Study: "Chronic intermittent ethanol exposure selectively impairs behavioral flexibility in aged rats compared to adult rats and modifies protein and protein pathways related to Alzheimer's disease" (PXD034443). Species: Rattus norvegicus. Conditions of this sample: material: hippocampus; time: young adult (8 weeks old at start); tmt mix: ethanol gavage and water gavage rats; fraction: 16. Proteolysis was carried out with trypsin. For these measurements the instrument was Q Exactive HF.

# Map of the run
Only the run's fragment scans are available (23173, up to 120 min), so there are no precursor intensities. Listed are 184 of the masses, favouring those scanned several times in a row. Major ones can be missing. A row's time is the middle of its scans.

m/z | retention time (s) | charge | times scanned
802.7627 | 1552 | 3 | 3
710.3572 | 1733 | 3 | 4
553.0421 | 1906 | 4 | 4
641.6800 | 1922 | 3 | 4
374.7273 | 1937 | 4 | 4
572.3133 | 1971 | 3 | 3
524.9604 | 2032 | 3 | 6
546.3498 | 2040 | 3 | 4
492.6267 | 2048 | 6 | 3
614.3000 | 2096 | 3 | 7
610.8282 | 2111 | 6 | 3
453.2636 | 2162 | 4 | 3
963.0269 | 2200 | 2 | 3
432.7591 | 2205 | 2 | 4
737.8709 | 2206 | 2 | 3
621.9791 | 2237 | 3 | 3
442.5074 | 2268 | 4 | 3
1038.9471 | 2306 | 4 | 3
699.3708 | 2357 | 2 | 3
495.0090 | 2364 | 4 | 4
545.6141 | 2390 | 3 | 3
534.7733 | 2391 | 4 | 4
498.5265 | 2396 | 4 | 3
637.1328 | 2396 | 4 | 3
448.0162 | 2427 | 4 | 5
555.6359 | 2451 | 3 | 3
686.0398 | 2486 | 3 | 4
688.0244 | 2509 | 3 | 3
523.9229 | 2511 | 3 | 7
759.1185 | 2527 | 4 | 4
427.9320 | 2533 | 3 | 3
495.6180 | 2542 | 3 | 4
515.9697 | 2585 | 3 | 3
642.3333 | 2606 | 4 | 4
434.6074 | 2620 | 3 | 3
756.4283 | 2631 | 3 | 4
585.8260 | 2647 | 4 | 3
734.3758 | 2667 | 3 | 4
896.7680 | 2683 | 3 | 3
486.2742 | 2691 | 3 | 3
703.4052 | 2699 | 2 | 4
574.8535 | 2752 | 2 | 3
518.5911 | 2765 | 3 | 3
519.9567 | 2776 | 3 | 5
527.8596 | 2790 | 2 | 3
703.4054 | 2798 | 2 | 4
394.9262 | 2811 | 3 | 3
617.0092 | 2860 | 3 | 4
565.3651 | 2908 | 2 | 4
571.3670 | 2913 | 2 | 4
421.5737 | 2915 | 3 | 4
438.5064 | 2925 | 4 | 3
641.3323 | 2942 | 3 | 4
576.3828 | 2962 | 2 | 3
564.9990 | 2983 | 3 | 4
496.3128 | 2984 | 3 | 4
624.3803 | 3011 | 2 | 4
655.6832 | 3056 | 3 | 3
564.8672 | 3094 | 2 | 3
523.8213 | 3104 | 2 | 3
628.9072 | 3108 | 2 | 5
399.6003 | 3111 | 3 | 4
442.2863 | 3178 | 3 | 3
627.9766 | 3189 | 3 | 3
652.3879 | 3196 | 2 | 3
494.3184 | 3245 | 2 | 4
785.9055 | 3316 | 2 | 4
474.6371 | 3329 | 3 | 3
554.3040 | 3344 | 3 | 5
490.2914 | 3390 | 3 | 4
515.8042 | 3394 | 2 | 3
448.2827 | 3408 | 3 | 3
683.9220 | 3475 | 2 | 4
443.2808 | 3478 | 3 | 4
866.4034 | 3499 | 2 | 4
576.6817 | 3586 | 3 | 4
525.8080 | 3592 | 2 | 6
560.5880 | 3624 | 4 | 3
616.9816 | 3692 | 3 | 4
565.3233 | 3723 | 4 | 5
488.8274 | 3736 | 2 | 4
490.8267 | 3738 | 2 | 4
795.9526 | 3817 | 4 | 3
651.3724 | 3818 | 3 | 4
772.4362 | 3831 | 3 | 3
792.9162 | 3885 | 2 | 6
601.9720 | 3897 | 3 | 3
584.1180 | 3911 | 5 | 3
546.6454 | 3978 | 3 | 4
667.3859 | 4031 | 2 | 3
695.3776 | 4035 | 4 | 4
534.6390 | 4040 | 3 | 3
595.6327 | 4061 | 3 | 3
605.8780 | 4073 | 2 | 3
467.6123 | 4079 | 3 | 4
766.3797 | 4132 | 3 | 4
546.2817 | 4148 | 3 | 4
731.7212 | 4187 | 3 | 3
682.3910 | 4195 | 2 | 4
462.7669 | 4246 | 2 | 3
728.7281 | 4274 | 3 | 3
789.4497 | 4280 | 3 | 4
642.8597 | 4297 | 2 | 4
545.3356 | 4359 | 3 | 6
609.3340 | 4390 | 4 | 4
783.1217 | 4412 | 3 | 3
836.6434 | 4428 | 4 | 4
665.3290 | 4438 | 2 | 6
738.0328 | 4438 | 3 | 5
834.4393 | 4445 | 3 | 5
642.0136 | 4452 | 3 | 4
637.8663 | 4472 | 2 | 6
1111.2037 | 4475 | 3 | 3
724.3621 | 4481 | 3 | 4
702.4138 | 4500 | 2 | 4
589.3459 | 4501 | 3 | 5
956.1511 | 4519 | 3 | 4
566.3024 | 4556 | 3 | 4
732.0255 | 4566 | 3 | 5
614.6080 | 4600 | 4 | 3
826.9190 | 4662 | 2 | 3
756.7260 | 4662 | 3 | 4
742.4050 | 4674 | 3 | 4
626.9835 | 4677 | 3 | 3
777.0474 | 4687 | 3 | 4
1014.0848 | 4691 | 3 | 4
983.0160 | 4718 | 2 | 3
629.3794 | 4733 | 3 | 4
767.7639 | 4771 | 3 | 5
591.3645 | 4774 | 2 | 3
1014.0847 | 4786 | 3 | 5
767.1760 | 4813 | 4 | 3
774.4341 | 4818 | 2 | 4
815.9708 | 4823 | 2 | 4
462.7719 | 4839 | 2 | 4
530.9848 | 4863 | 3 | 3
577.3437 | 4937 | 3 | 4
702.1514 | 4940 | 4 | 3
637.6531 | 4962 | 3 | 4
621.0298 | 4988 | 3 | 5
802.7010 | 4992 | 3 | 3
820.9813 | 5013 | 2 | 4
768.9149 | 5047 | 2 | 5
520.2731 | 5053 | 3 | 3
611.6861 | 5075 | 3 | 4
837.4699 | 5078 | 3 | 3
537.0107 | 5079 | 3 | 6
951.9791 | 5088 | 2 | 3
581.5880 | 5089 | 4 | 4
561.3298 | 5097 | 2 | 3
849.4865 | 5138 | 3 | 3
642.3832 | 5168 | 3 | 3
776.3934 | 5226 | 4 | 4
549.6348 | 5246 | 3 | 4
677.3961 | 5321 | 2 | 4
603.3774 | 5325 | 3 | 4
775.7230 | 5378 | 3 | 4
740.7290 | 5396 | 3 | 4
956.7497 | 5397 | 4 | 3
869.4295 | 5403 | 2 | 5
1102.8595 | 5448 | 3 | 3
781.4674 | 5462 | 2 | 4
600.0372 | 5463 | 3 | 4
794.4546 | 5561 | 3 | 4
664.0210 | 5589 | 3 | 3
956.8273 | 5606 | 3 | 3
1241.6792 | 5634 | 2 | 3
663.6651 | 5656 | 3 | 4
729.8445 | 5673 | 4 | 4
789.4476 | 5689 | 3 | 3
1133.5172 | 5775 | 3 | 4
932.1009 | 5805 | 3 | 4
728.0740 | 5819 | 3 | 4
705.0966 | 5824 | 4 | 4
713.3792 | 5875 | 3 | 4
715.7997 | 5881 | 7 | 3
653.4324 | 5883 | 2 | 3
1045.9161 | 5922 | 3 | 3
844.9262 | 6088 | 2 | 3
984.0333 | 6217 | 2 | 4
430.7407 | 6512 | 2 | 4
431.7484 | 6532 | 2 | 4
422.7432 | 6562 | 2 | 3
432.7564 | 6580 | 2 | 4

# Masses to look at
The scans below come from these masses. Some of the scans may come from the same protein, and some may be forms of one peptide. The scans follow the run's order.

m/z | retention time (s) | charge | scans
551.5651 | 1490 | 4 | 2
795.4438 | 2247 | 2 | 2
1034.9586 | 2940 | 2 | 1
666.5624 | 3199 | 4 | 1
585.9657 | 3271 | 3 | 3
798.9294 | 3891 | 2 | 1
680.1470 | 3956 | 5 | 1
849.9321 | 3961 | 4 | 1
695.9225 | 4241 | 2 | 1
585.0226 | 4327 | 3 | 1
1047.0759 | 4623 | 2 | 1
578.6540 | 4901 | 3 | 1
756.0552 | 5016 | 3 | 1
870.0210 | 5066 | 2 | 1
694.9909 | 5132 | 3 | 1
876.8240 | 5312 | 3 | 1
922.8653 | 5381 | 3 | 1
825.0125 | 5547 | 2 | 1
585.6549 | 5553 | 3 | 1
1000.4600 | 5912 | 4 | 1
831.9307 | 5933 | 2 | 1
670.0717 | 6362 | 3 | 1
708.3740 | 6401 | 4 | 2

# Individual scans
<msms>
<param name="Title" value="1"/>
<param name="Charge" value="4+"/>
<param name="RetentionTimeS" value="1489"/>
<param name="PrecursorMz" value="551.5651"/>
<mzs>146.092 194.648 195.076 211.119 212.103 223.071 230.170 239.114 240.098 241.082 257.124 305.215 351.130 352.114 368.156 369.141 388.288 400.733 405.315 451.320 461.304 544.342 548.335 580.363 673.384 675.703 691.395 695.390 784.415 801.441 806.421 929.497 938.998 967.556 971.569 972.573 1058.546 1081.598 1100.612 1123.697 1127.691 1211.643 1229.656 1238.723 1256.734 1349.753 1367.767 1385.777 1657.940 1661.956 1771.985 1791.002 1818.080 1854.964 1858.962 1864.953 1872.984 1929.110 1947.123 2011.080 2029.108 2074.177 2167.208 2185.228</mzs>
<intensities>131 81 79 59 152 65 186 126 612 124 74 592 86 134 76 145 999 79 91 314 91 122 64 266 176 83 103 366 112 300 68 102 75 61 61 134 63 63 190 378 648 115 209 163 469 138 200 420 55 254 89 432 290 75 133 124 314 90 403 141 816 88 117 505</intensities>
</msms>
Peaks accounted for: y4 (1127.691), b2-NH3 (240.098), intact tag (305.215), y5 (1256.734), y6 (1385.777), y8 (1947.123), internal-K(+304.21)EEK(+304.21) (1123.697), y3 (695.390), y1 (451.320), b4-NH3 (801.441), y7 (1818.080), y2 (580.363), y6-H2O (1367.767), internal-EK(+304.21)E-H2O (673.384), y5-H2O (1238.723), b3-NH3 (369.141), b2-H2O (239.114), internal-EK(+304.21)E (691.395), b5-H2O (929.497), y8-H2O (1929.110), b4-H2O^2 (400.733), b3-H2O (368.156), b2 (257.124), internal-EEK(+304.21)D (806.421), b6-H2O (1058.546)
Hits: {"QQEK(+304.21)EEK(+304.21)DEK(+304.21)": "confident, 99%"}
Protein: Proteasome activator complex subunit 1 (Psme1, Q63797)

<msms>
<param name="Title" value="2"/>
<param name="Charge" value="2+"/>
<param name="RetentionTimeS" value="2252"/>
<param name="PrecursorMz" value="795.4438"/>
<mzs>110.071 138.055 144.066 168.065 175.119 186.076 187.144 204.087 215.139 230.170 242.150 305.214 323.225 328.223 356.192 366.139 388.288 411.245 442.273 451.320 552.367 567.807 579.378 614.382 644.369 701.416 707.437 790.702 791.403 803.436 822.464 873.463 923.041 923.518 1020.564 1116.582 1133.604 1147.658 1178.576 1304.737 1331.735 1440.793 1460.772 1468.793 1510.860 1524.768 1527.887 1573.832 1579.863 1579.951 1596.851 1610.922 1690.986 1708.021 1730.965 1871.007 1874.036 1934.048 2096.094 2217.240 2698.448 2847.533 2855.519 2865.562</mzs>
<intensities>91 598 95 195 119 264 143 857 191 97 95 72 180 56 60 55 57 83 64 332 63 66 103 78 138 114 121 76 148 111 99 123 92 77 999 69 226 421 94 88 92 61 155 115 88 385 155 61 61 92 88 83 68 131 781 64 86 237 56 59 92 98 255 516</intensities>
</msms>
Peaks accounted for: y6 (1020.564), y1 (451.320), b2 (215.139), a2 (187.144), y3 (707.437), y2 (579.378), y4 (822.464), y5 (923.518), intact tag (305.214), y7^2 (567.807), internal-IQN (356.192), b3 (328.223)
Hits: {"TIIQNPTDQQK(+304.21)": "confident, 99%"}
Protein: Proliferation-associated protein 2G4 (Pa2g4, Q6AYD3)

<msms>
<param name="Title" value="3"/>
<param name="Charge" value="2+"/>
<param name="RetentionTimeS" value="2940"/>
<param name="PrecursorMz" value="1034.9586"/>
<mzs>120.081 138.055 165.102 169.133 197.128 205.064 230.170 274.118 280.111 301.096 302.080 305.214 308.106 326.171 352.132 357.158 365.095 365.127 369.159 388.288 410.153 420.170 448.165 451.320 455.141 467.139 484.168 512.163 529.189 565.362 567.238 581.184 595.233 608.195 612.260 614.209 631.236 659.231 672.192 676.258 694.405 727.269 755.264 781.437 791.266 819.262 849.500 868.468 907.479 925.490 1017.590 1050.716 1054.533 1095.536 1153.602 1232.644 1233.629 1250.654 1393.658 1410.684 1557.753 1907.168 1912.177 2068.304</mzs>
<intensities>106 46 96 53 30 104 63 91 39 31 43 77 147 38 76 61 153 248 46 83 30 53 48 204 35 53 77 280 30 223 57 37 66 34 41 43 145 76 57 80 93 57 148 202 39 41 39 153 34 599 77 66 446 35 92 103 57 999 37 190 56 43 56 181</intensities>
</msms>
Peaks accounted for: y9 (1250.654), y6 (925.490), y7 (1054.533), b4 (512.163), b3 (365.127), y2 (565.362), y1 (451.320), y4 (781.437), y10 (1410.684), internal-C(+57.02)GM(+15.99) (365.095), y5 (868.468), b6-CH4SO (755.264), b2 (308.106), a5 (631.236), imm. F (120.081), internal-GM(+15.99) (205.064), y9-H2O (1232.644), y3 (694.405), y8 (1153.602), intact tag (305.214), a4 (484.168), internal-GM(+15.99)F (352.132), b5 (659.231), b5-CH4SO (595.233), internal-C(+57.02)PV (357.158), y9-NH3 (1233.629), y11 (1557.753), internal-PV-CO (169.133), b4-CH4SO (448.165), b6 (819.262), a2 (280.111), a6 (791.266), internal-PVE (326.171), y10-NH3 (1393.658), internal-M(+15.99)FC(+57.02) (455.141), y6-H2O (907.479), internal-PV (197.128)
Hits: {"FC(+57.02)GM(+15.99)FC(+57.02)PVEGSSENK(+304.21)": "confident, 99%"}
Protein: Dihydropyrimidinase-related protein 2 (Dpysl2, A0A8I6ANE0)

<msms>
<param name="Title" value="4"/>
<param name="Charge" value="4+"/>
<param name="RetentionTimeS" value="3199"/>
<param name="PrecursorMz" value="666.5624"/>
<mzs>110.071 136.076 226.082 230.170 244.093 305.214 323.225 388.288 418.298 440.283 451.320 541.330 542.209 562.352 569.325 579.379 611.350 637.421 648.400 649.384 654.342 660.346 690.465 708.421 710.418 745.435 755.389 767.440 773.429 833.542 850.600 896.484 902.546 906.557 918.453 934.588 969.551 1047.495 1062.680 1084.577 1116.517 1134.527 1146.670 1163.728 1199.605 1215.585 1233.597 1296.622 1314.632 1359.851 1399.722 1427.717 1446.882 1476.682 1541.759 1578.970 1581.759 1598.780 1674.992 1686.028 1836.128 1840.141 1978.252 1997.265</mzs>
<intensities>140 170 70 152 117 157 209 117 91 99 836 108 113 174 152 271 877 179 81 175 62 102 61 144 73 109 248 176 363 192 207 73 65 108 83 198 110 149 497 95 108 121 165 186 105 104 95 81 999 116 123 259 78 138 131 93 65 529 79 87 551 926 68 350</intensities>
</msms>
Peaks accounted for: y2 (611.350), y1 (451.320), b4 (755.389), y4 (767.440), imm. Y (136.076), intact tag (305.214), b2 (569.325), b6 (1047.495), b10 (1476.682), b7 (1134.527), b7-H2O (1116.517), a2 (541.330), b8-H2O (1215.585), b8 (1233.597), b5 (918.453), y5 (896.484), y3 (710.418)
Hits: {"(+304.21)-TYADYESVNEC(+57.02)MEGVC(+57.02)K(+304.21)": "confident, 99%"}
Protein: Enhancer of rudimentary homolog (Erh, A0A8I6GLN9)

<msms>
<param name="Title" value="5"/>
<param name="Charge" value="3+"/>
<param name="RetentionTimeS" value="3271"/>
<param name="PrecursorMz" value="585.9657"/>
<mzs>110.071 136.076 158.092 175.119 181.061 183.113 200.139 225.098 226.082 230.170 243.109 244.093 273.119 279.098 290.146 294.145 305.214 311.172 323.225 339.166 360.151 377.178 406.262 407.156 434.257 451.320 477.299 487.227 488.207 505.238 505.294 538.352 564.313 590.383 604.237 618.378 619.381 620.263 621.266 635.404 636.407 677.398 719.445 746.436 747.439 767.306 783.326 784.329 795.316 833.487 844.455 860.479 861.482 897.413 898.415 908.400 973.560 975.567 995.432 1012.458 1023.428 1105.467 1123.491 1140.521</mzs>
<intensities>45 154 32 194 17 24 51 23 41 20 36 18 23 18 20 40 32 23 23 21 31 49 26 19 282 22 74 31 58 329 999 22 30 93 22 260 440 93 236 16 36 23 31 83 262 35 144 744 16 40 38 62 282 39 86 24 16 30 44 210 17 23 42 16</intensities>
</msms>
Peaks accounted for: b2 (505.294), y4 (505.238), b1 (434.257), b3 (618.378), y1 (175.119), imm. Y (136.076), y6 (783.326), y5 (620.263), a3 (590.383), b4 (746.436), a2 (477.299), b5 (860.479), y4-NH3 (488.207), y3 (377.178), internal-QN (243.109), intact tag (305.214), y1-NH3 (158.092), y3-NH3 (360.151), y4-H2O (487.227), a1 (406.262), y2-NH3 (273.119), y2 (290.146), internal-YDQ (407.156), internal-DQ (244.093), internal-YD (279.098), b6 (973.560)
Hits: {"(+304.21)-EALQNIYDQSDR": "confident, 99%"}
Protein: Dihydropyrimidinase-related protein 2 (Dpysl2, A0A8I6ANE0)

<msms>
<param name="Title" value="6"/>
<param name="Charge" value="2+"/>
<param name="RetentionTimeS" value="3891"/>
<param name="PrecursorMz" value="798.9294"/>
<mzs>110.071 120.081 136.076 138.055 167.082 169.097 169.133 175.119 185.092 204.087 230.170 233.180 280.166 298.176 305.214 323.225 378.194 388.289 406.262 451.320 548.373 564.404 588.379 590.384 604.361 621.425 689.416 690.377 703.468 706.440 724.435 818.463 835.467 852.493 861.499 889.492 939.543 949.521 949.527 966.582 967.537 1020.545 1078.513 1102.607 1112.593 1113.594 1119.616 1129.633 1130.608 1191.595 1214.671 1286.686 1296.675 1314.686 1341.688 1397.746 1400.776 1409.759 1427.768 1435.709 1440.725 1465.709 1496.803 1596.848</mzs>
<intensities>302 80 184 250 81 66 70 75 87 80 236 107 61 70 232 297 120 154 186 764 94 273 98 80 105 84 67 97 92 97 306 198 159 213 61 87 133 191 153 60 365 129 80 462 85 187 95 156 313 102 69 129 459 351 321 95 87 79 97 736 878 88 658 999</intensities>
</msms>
Peaks accounted for: precursor (1596.848), intact tag (305.214), b1 (406.262), y10 (1191.595), b4 (703.468), b3 (590.384), y9 (1078.513), y1 (175.119)
Hits: {"(+304.21)-TLALLQTGC(+57.02)C(+57.02)R": "fairly confident, 90%"}
Protein: 5-cytosine rRNA methyltransferase NSUN4 (Nsun4, D4A099)

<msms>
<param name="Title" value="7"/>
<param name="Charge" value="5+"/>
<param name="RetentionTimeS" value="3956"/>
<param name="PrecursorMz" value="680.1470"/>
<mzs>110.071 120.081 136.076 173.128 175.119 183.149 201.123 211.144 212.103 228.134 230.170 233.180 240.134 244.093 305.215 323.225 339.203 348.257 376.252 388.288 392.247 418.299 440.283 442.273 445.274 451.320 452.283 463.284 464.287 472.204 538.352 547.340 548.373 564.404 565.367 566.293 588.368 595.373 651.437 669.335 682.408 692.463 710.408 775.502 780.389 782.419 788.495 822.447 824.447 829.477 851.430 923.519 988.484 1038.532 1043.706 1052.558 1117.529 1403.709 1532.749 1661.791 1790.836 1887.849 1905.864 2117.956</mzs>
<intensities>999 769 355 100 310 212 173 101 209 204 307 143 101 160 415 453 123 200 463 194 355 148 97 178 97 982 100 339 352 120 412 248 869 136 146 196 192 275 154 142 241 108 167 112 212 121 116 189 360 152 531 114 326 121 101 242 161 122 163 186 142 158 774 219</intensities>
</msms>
Peaks accounted for: y1 (451.320), b14 (1905.864), imm. F (120.081), intact tag (305.215), y2 (538.352), b1 (392.247), y3 (595.373), y4 (682.408), b3 (588.368), b12 (1661.791), b11 (1532.749), b14-H2O (1887.849), y5 (829.477), b13 (1790.836), internal-PIQ (339.203), b10 (1403.709), internal-LPIQ (452.283)
Hits: {"(+304.21)-SPVQSADREEEEEDPNLPIQFSGSK(+304.21)": "confident, 99%"}
Protein: Ubiquinol-cytochrome c reductase complex assembly factor 4 (Uqcc4, D4ACY1)

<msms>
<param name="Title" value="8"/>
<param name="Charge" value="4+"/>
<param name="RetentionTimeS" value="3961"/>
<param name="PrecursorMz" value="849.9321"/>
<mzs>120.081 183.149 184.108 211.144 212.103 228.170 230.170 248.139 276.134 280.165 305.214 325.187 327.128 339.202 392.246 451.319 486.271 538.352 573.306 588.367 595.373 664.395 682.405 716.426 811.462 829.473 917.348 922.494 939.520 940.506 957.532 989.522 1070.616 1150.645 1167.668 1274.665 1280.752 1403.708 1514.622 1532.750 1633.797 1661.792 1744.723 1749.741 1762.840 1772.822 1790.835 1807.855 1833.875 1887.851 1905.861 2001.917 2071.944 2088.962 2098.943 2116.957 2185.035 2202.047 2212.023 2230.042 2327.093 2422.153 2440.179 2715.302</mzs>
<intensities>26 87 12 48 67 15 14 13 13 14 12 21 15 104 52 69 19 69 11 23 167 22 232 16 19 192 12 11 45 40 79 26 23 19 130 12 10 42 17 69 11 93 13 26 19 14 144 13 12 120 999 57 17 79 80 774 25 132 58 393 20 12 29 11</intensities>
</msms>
The same neutral mass as scan 7, at another charge and at about the same time. Shared peaks include that scan's b12, b13, b14, y1, y2, y3, y4 and y5.
Peaks accounted for: b14 (1905.861), b16 (2116.957), b17 (2230.042), y4 (682.405), y5 (829.473), y3 (595.373), b13 (1790.835), a17 (2202.047), y8 (1167.668), b14-H2O (1887.851), internal-PIQ (339.202), b12 (1661.792), internal-LP-CO (183.149), b16-H2O (2098.943), a16 (2088.962), y6 (957.532), y1 (451.319), b11 (1532.750), y2 (538.352), internal-PN (212.103), b17-H2O (2212.023), b1 (392.246), internal-LP (211.144), y6-H2O (939.520), b10 (1403.708), y6-NH3 (940.506), b19 (2440.179), imm. F (120.081), b7 (989.522), b3 (588.367), y7 (1070.616), y4-H2O (664.395), internal-PVQ (325.187), b18 (2327.093), y8-NH3 (1150.645), y5-H2O (811.462), a13 (1762.840), internal-PIQF (486.271), b4 (716.426), internal-DPN (327.128), b13-H2O (1772.822), internal-QF-CO (248.139), internal-QF (276.134), internal-PN-CO (184.108), b9 (1274.665), intact tag (305.214), b19-H2O (2422.153), internal-PIQFS (573.306), a12 (1633.797), b21 (2715.302), y9 (1280.752)
Hits: {"(+304.21)-SPVQSADREEEEEDPNLPIQFSGSK(+304.21)": "confident, 99%"}
Protein: Ubiquinol-cytochrome c reductase complex assembly factor 4 (Uqcc4, D4ACY1)

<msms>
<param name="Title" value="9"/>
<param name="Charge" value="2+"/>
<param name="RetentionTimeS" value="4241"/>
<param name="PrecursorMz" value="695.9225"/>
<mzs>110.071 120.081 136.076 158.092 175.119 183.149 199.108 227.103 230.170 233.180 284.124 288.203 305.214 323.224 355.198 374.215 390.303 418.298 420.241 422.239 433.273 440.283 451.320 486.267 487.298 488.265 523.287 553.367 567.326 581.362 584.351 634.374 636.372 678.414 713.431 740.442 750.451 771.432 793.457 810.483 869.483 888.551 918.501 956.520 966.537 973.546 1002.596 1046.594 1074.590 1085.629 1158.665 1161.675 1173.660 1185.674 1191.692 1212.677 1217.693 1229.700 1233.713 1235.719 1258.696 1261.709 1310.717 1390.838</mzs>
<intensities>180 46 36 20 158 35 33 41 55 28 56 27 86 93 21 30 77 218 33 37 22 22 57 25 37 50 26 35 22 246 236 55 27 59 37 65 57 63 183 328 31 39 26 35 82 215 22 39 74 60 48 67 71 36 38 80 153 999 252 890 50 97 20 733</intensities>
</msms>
Peaks accounted for: precursor (1390.838), y7 (810.483), b2 (581.362), b1 (418.298), y8 (973.546), y7-NH3 (793.457), y1 (175.119), intact tag (305.214), a1 (390.303), b7-H2O (1085.629), b3 (678.414), b5 (888.551), y6 (713.431), internal-PPLN (422.239), imm. Y (136.076), a2 (553.367), y8-NH3 (956.520), internal-PPLNTI (636.372), y2 (288.203), internal-PPLNT (523.287), y4-NH3 (486.267), b6 (1002.596), y1-NH3 (158.092)
Hits: {"(+304.21)-LYPPLNTIR": "confident, 99%"}
Protein: NADP-dependent malic enzyme (Me1, P13697)

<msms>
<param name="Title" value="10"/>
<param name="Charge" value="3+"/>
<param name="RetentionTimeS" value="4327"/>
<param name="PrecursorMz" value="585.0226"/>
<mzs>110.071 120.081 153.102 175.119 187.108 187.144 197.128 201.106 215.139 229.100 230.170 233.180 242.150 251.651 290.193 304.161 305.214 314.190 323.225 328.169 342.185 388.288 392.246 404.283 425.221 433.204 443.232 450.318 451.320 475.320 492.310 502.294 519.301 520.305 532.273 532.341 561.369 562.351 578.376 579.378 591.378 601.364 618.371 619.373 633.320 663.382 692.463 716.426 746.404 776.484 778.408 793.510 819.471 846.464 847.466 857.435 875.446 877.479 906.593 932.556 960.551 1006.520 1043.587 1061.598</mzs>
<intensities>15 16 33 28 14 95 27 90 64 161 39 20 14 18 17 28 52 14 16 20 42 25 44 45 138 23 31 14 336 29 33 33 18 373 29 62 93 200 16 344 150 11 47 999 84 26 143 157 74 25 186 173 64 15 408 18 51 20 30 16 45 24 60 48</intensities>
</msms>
Peaks accounted for: b3 (619.373), b5 (847.466), b2 (520.305), y2 (579.378), y1 (451.320), y2-NH3 (562.351), y4 (793.510), internal-PM (229.100), b4 (716.426), a3 (591.378), y3 (692.463), internal-IT-CO (187.144), y2-H2O (561.369), internal-PM-CO (201.106), internal-IT (215.139), a5 (819.471), b7-H2O (1043.587), intact tag (305.214), b7 (1061.598), b6 (960.551), b1 (392.246), internal-PMI (342.185), a2 (492.310), b2-H2O (502.294), internal-PMIT (443.232), y5 (906.593), internal-VP (197.128), y4-NH3 (776.484), internal-VPM (328.169), y2^2 (290.193), a6 (932.556), internal-LQ (242.150), b3-H2O (601.364)
Hits: {"(+304.21)-SQVPMITLQK(+304.21)": "confident, 99%"}
Protein: TNF receptor-associated factor (Traf3, A0A0G2K7X2)

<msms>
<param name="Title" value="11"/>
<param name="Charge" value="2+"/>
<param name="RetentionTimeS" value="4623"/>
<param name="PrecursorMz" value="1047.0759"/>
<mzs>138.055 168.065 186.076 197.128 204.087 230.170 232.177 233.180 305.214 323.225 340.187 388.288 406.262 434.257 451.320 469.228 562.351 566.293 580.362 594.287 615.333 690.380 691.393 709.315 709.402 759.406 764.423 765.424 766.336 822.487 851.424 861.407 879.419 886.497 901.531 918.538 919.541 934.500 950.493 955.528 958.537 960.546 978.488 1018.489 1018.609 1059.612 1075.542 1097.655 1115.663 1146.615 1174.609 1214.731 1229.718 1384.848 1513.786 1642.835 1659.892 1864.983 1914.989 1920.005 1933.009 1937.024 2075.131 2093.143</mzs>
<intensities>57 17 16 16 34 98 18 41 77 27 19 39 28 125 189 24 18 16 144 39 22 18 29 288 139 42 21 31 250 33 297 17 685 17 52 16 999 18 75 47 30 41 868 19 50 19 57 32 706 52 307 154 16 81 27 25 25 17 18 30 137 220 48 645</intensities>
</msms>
Peaks accounted for: y5 (919.541), b6 (978.488), y7 (1115.663), b5 (879.419), precursor (2093.143), b8 (1174.609), a5 (851.424), b3 (709.315), b4 (766.336), y1 (451.320), y8 (1214.731), y2 (580.362), y3 (709.402), b1 (434.257), y10 (1384.848), intact tag (305.214), a6 (950.493), b7 (1075.542), y5-H2O (901.531), a8 (1146.615), y6 (1018.609), b2 (594.287), y4 (822.487), y7-H2O (1097.655), y3-H2O (691.393), a1 (406.262), b11 (1513.786), y12 (1659.892), b12 (1642.835), internal-PLEE (469.228), internal-PLE (340.187), y2-H2O (562.351), b5-H2O (861.407), internal-VP (197.128), a2 (566.293)
Hits: {"(+304.21)-EC(+57.02)DGIVPVPLEEK(+304.21)": "confident, 99%"}
Protein: Small ribosomal subunit protein bS6m (Mrps6, F1M6D0)

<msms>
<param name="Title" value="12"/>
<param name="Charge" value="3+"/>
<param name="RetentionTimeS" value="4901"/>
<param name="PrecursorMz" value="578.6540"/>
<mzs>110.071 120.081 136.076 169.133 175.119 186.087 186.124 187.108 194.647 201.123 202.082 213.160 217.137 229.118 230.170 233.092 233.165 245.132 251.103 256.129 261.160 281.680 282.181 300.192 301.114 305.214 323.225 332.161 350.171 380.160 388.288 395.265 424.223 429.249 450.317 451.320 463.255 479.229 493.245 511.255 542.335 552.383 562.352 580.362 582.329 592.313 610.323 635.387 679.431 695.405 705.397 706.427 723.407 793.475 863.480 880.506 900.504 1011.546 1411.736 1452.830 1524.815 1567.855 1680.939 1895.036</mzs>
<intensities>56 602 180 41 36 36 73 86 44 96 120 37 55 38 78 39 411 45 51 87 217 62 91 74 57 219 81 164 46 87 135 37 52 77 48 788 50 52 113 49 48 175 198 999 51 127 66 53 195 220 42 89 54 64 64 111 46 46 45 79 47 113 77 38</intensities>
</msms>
Peaks accounted for: y2 (580.362), y1 (451.320), imm. F (120.081), a2 (233.165), intact tag (305.214), b2 (261.160), y2-H2O (562.352), y3 (679.431), imm. Y (136.076), internal-YSV-H2O (332.161), b5-H2O (592.313), internal-SN (202.082), b4-H2O (493.245), y5 (880.506), internal-VE-CO (201.123), internal-SVL-H2O (282.181), internal-SV (187.108), internal-SVL (300.192), b5 (610.323), y5-NH3 (863.480), y4 (793.475), y2-H2O^2 (281.680), internal-LM-CO (217.137), b6 (723.407), b3 (424.223), internal-YS (251.103), a5 (582.329), internal-YSVL (463.255), b4 (511.255), y6 (1011.546), internal-YSV (350.171), internal-LM (245.132), b6-H2O (705.397), internal-YS-H2O (233.092), internal-VE (229.118), internal-VL (213.160)
Hits: {"LFYSVLMSNVEK(+304.21)": "confident, 99%"}
Protein: NADP-dependent malic enzyme (Me1, P13697)

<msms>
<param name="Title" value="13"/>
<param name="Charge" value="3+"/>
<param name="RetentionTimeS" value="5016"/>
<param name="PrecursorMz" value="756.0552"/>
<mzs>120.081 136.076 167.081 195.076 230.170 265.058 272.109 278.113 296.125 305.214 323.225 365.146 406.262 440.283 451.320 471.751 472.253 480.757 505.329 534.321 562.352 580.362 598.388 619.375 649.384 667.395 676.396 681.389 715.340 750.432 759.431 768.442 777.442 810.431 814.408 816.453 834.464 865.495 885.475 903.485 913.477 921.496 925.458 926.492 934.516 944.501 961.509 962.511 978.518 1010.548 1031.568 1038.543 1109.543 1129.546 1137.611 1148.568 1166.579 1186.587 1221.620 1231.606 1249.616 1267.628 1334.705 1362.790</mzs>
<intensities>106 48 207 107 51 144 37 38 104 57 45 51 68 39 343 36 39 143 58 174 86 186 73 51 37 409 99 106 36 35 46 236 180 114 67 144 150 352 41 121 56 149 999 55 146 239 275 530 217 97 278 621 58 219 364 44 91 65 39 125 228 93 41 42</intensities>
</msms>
Peaks accounted for: none
Hits: no reliable match

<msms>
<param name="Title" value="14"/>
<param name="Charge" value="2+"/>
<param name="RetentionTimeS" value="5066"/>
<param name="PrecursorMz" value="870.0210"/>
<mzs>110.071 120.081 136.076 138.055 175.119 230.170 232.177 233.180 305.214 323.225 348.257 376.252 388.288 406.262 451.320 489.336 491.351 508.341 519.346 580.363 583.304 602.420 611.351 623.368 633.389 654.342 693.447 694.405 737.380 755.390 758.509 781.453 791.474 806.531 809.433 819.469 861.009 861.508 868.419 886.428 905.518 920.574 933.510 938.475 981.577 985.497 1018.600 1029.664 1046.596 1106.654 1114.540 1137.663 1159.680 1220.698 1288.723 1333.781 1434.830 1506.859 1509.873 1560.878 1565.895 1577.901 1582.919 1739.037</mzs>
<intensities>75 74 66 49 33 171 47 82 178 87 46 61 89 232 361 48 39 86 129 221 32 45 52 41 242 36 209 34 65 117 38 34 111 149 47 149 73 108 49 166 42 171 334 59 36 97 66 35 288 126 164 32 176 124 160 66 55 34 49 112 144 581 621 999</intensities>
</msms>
Peaks accounted for: precursor (1739.037), y1 (451.320), b5 (933.510), b6 (1046.596), b3 (633.389), b1 (406.262), y2 (580.363), y3 (693.447), intact tag (305.214), b7 (1159.680), y5 (920.574), b8 (1288.723), b4 (819.469), y4 (806.531), b2 (519.346), y6 (1106.654), y7 (1220.698), a4 (791.474), precursor-NH3^2 (861.508), precursor-H2O^2 (861.009), a6 (1018.600), y8 (1333.781), a5 (905.518), a2 (491.351)
Hits: {"(+304.21)-TINWNLLEK(+304.21)": "confident, 99%"}
Protein: Protein kinase C delta type (Prkcd, P09215)

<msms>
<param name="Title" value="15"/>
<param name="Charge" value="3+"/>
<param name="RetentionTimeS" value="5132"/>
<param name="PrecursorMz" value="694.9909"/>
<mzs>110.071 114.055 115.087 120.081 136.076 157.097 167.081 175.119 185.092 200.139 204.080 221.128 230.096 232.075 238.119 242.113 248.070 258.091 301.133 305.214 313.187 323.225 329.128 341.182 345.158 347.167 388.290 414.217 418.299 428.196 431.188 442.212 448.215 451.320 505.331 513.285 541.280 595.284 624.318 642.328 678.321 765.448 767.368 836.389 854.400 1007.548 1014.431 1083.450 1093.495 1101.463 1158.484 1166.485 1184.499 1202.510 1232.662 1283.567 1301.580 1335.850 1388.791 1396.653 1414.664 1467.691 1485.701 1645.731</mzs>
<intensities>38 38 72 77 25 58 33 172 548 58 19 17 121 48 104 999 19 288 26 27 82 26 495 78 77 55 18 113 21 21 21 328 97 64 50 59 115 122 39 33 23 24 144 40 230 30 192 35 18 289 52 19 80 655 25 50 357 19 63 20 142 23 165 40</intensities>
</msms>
Peaks accounted for: b3 (242.113), y11 (1202.510), b2 (185.092), internal-PC(+57.02)A (329.128), y12 (1301.580), internal-PC(+57.02)AL (442.212), y10 (1101.463), internal-PC(+57.02) (258.091), y8 (854.400), y9 (1014.431), y1 (175.119), y14 (1485.701), y7 (767.368), y13 (1414.664), y5 (595.284), internal-PC(+57.02)-CO (230.096), internal-PC(+57.02)ALV (541.280), y4 (448.215), a4 (313.187), y11-H2O (1184.499), b4 (341.182), imm. F (120.081), internal-C(+57.02)AL (345.158), a2 (157.097), y3 (347.167), y12-H2O (1283.567), internal-C(+57.02)A (232.075), y8-H2O (836.389), y15 (1645.731), b1 (114.055), y10-H2O (1083.450), b2-H2O (167.081), internal-PC(+57.02)ALVT (642.328), y6-H2O (678.321), y14-H2O (1467.691), y4-NH3 (431.188), internal-VPC(+57.02)A (428.196), y13-H2O (1396.653), internal-C(+57.02)A-CO (204.080), internal-SC(+57.02) (248.070)
Hits: {"(+42.01)-AAGVPC(+57.02)ALVTSC(+57.02)SATFTGDR": "confident, 99%"}
Protein: Alpha- and gamma-adaptin-binding protein p34 (Aagab, Q9R0Z7)

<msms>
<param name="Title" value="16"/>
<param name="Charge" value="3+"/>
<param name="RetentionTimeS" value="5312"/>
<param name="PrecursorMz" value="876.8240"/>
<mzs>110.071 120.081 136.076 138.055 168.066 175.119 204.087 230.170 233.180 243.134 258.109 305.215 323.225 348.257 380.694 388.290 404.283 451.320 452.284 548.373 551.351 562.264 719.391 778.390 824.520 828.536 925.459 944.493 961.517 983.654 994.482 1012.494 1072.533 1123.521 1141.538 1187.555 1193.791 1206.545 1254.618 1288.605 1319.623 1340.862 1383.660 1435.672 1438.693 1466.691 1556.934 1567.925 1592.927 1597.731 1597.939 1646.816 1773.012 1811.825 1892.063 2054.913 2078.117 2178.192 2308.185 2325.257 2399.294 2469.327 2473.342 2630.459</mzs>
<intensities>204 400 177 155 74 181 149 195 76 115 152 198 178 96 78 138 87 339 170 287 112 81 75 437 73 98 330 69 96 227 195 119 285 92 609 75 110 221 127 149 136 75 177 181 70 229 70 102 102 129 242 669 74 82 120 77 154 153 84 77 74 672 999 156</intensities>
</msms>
Peaks accounted for: imm. F (120.081), y8 (1072.533), b3 (983.654), intact tag (305.215), y1 (175.119), y11 (1435.672), imm. Y (136.076), b1 (452.284), y14 (2078.117), b13 (2178.192), y10 (1288.605), b2 (551.351), b5 (1193.791), y9 (1187.555), b6 (1340.862), b10 (1773.012), b8 (1556.934)
Hits: {"(+304.21)-FVK(+304.21)PIFTDESYLELYR": "confident, 99%"}
Protein: Exosome complex component 10 (Exosc10, D4A1X2)

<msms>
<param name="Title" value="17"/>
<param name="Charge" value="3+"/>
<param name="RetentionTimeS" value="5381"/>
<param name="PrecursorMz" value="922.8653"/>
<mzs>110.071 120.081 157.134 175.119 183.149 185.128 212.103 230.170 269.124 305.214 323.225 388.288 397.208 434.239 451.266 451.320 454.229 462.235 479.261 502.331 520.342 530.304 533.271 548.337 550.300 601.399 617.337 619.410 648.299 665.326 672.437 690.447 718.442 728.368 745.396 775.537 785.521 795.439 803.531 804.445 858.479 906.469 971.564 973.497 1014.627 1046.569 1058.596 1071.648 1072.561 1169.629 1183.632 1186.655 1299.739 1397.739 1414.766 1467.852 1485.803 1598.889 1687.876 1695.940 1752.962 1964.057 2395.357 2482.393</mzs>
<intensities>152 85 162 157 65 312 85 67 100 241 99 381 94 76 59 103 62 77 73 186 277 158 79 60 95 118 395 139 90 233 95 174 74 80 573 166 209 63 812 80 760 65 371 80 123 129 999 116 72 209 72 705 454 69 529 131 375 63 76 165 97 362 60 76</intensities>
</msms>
Peaks accounted for: y10 (1058.596), b5 (803.531), y8 (858.479), y11 (1186.655), y7 (745.396), y13 (1414.766), y12 (1299.739), y6 (617.337), y14 (1485.803), y9 (971.564), y19 (1964.057), b2 (185.128), internal-SK(+304.21) (520.342), intact tag (305.214), b5-H2O (785.521), y11-NH3 (1169.629), internal-SK(+304.21)-H2O (502.331), internal-AVSK(+304.21) (690.447), a5 (775.537), y16 (1695.940), a2 (157.134), y5 (530.304), y1 (175.119), internal-VSK(+304.21) (619.410), b12 (1467.852), b7 (1014.627), internal-VSK(+304.21)-H2O (601.399), b8 (1071.648), internal-PNG (269.124), y17 (1752.962), internal-PNGPLA (550.300), internal-PLAD (397.208), internal-PN (212.103), y7-NH3 (728.368), internal-PNGPL (479.261), y13-NH3 (1397.739), y15 (1598.889)
Hits: {"IAVSK(+304.21)PNGPLADLQSLLQSGAQVR": "confident, 99%"}
Protein: 5'-3' exonuclease PLD3 (Pld3, Q5FVH2)

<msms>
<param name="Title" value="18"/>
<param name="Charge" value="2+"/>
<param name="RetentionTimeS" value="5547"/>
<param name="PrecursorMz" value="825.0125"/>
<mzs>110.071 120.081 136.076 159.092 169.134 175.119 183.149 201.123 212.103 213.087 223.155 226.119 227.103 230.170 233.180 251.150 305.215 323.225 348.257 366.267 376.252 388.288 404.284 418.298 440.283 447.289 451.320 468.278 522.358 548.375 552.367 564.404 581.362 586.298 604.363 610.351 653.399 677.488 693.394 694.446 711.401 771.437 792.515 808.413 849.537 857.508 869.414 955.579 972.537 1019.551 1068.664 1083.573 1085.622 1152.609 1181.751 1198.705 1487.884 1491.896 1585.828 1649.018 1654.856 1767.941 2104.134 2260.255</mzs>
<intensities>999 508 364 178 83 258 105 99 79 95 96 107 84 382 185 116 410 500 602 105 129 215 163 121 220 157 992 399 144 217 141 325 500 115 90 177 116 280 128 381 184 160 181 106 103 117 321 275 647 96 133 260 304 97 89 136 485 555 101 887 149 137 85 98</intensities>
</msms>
Peaks accounted for: y1 (451.320), precursor (1649.018), b5 (972.537), b2 (581.362), intact tag (305.215), b1 (468.278), b3 (694.446), imm. Y (136.076), y2 (564.404), b6 (1085.622), y3 (677.488), y5 (955.579), a1 (440.283), y4 (792.515), b7 (1198.705), y6 (1068.664), b4 (857.508), y7 (1181.751)
Hits: {"(+304.21)-YLIYDIIK(+304.21)": "confident, 99%"}
Protein: mRNA-capping enzyme (Rngtt, A6IIL7)

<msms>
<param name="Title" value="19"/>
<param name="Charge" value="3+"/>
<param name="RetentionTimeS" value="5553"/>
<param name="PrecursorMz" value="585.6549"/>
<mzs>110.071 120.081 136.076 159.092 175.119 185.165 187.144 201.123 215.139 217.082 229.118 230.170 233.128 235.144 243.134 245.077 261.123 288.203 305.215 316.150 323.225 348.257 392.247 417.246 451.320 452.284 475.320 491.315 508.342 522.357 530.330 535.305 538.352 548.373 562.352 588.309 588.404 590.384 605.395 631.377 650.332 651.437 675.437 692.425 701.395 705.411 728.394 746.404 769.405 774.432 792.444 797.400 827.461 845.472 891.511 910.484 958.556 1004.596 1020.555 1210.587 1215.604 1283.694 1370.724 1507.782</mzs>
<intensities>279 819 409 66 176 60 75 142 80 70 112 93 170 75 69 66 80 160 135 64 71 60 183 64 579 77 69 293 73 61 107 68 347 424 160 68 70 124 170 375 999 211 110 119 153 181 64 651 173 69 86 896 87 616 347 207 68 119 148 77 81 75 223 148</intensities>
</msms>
Peaks accounted for: b3 (650.332), b4 (797.400), imm. F (120.081), y6 (746.404), y7 (845.472), y5 (631.377), b5 (910.484), y1 (175.119), a4 (769.405), y2 (288.203), intact tag (305.215), y4 (530.330), y7-H2O (827.461), internal-TL (215.139), internal-TL-CO (187.144), internal-DT (217.082), internal-LE (243.134), y8 (958.556), b2 (535.305), internal-ED (245.077), internal-VDT (316.150), y3 (417.246), y6-H2O (728.394)
Hits: {"(+304.21)-TEDFIVDTLELR": "confident, 99%"}
Protein: Exosome complex component 10 (Exosc10, D4A1X2)

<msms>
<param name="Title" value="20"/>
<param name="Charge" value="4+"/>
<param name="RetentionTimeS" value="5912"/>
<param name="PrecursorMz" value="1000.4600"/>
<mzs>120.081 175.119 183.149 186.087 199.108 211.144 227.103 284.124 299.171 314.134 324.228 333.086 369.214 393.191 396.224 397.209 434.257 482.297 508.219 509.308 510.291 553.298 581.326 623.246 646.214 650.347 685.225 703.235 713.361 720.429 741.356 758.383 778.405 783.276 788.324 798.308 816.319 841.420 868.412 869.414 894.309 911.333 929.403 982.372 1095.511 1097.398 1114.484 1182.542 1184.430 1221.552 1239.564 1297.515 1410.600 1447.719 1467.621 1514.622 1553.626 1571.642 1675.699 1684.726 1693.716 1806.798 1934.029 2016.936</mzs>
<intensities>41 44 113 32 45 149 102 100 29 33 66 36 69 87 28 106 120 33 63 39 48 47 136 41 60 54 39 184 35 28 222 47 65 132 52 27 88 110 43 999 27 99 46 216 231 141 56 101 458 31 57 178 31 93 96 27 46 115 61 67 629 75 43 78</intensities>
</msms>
Peaks accounted for: b4 (869.414), y15 (1693.716), y10 (1184.430), b6 (1095.511), b3 (741.356), y8 (982.372), y11 (1297.515), internal-PL (211.144), y9 (1097.398), b2 (581.326), y6 (783.276), b1 (434.257), b11 (1571.642), internal-PL-CO (183.149), a4 (841.420), internal-LPEG (397.209), internal-PE (227.103), b7 (1182.542), internal-PEG (284.124), y7 (911.333), y13 (1467.621), y3 (393.191), y18 (2016.936), y16 (1806.798), b12 (1684.726), internal-PLL (324.228), y4 (508.219), y15-H2O (1675.699), internal-PESGC(+57.02)D (646.214), b8 (1239.564), internal-PEGLI (510.291), b11-H2O (1553.626), internal-PE-CO (199.108), y1 (175.119), y5 (623.246), imm. F (120.081), internal-GC(+57.02)D (333.086), a3 (713.361), internal-PES (314.134), internal-GQ (186.087), y12 (1410.600), b8-H2O (1221.552), internal-LGQ (299.171), internal-LGQP (396.224), b10 (1514.622), y7-NH3 (894.309)
Hits: {"(+304.21)-EFC(+57.02)QPESGC(+57.02)DGLLGQPLLPEGLISDAQC(+57.02)DDSMR": "confident, 99%"}
Protein: Similar to 3110080A02Rik protein (Predicted) (Ttpal, A6JX39)

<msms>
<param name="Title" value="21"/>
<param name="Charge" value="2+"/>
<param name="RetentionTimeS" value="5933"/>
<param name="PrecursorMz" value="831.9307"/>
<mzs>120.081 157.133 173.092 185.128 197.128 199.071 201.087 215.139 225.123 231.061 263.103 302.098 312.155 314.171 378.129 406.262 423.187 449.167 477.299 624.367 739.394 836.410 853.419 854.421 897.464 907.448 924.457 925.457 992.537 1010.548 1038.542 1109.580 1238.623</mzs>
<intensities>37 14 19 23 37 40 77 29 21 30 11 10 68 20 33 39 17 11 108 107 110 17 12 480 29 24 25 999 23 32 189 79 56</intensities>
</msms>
Peaks accounted for: none
Hits: no peptide assigned

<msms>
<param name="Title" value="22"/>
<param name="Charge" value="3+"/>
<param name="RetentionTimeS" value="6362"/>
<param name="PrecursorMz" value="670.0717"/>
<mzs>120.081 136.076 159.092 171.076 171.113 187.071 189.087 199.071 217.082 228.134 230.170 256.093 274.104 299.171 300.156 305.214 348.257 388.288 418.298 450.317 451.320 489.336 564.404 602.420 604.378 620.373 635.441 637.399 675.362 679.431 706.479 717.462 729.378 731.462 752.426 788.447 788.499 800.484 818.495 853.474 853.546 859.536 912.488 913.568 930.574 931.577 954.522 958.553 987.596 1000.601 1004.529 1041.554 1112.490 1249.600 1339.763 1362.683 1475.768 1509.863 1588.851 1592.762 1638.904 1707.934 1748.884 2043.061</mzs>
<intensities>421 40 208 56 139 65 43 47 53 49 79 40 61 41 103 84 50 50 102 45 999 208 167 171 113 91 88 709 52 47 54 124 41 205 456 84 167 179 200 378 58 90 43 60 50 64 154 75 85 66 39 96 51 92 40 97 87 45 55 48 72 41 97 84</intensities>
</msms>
Peaks accounted for: y1 (451.320), imm. F (120.081), y2 (564.404), y3 (635.441), intact tag (305.214), y5 (853.546), y4 (706.479), b2 (228.134), b7 (729.378), b3 (299.171)
Hits: {"VQALTTDISLIFAALK(+304.21)": "confident, 99%"}
Protein: La ribonucleoprotein 1, translational regulator (Larp1, A0A8I6GJC3)

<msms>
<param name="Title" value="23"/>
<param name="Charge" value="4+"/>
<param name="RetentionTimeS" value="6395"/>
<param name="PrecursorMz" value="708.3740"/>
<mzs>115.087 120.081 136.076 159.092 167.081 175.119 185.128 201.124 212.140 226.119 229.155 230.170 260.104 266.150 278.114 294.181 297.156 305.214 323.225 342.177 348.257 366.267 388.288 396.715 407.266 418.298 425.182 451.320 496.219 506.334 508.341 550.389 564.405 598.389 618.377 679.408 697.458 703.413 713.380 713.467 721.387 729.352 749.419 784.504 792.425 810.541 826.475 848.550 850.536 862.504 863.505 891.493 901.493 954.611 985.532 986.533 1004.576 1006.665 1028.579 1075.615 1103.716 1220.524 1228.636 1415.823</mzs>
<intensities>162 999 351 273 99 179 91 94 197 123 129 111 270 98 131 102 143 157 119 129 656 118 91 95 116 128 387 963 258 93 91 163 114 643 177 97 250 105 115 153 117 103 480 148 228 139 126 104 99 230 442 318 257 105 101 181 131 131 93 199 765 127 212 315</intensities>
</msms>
Peaks accounted for: imm. F (120.081), y18^2 (863.505), imm. Y (136.076), y1 (175.119), intact tag (305.214), y7 (713.467), y8 (784.504), b7 (1220.524), y10 (954.611), b3 (729.352)
Hits: {"(+304.21)-YC(+57.02)TFNDDIQGTASVAVAGLLAALR": "fairly confident, 90%"}
Protein: NADP-dependent malic enzyme (Me1, P13697)

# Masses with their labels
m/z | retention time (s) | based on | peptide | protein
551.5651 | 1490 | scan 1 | QQEK(+304.21)EEK(+304.21)DEK(+304.21) | Psme1
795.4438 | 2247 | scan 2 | TIIQNPTDQQK(+304.21) | Pa2g4
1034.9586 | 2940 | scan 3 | FC(+57.02)GM(+15.99)FC(+57.02)PVEGSSENK(+304.21) | Dpysl2
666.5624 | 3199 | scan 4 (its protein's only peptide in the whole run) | (+304.21)-TYADYESVNEC(+57.02)MEGVC(+57.02)K(+304.21) | Erh (rests on one peptide)
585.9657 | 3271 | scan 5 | (+304.21)-EALQNIYDQSDR | Dpysl2
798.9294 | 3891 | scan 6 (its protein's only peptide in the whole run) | (+304.21)-TLALLQTGC(+57.02)C(+57.02)R | Nsun4 (rests on one peptide)
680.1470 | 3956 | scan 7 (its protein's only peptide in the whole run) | (+304.21)-SPVQSADREEEEEDPNLPIQFSGSK(+304.21) | Uqcc4 (rests on one peptide)
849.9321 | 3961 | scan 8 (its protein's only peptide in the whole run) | (+304.21)-SPVQSADREEEEEDPNLPIQFSGSK(+304.21) | Uqcc4 (rests on one peptide)
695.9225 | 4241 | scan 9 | (+304.21)-LYPPLNTIR | Me1
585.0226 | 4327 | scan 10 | (+304.21)-SQVPMITLQK(+304.21) | Traf3
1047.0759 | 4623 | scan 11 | (+304.21)-EC(+57.02)DGIVPVPLEEK(+304.21) | Mrps6
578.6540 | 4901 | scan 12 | LFYSVLMSNVEK(+304.21) | Me1
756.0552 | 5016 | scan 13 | not assigned | -
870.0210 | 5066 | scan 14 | (+304.21)-TINWNLLEK(+304.21) | Prkcd
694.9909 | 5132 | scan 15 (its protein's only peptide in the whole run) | (+42.01)-AAGVPC(+57.02)ALVTSC(+57.02)SATFTGDR | Aagab (rests on one peptide)
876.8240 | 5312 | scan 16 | (+304.21)-FVK(+304.21)PIFTDESYLELYR | Exosc10
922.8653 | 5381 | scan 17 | IAVSK(+304.21)PNGPLADLQSLLQSGAQVR | Pld3
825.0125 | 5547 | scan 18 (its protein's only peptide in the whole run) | (+304.21)-YLIYDIIK(+304.21) | Rngtt (rests on one peptide)
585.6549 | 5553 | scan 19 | (+304.21)-TEDFIVDTLELR | Exosc10
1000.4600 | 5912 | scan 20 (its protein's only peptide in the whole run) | (+304.21)-EFC(+57.02)QPESGC(+57.02)DGLLGQPLLPEGLISDAQC(+57.02)DDSMR | Ttpal (rests on one peptide)
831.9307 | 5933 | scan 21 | not assigned | -
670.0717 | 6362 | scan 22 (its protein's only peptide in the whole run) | VQALTTDISLIFAALK(+304.21) | Larp1 (rests on one peptide)
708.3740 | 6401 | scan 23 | (+304.21)-YC(+57.02)TFNDDIQGTASVAVAGLLAALR | Me1

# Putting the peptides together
- Scans 3 and 5: 2 peptides of Dihydropyrimidinase-related protein 2 (Dpysl2, A0A8I6ANE0). These scans cover residues 34-48 and 106-117 of its 673 residues.
- Scans 9, 12 and 23: 3 peptides of NADP-dependent malic enzyme (Me1, P13697). These scans cover residues 85-96, 263-286 and 499-507 of its 572 residues.
- Scans 16 and 19: 2 peptides of Exosome complex component 10 (Exosc10, D4A1X2). These scans cover residues 335-346 and 481-496 of its 885 residues.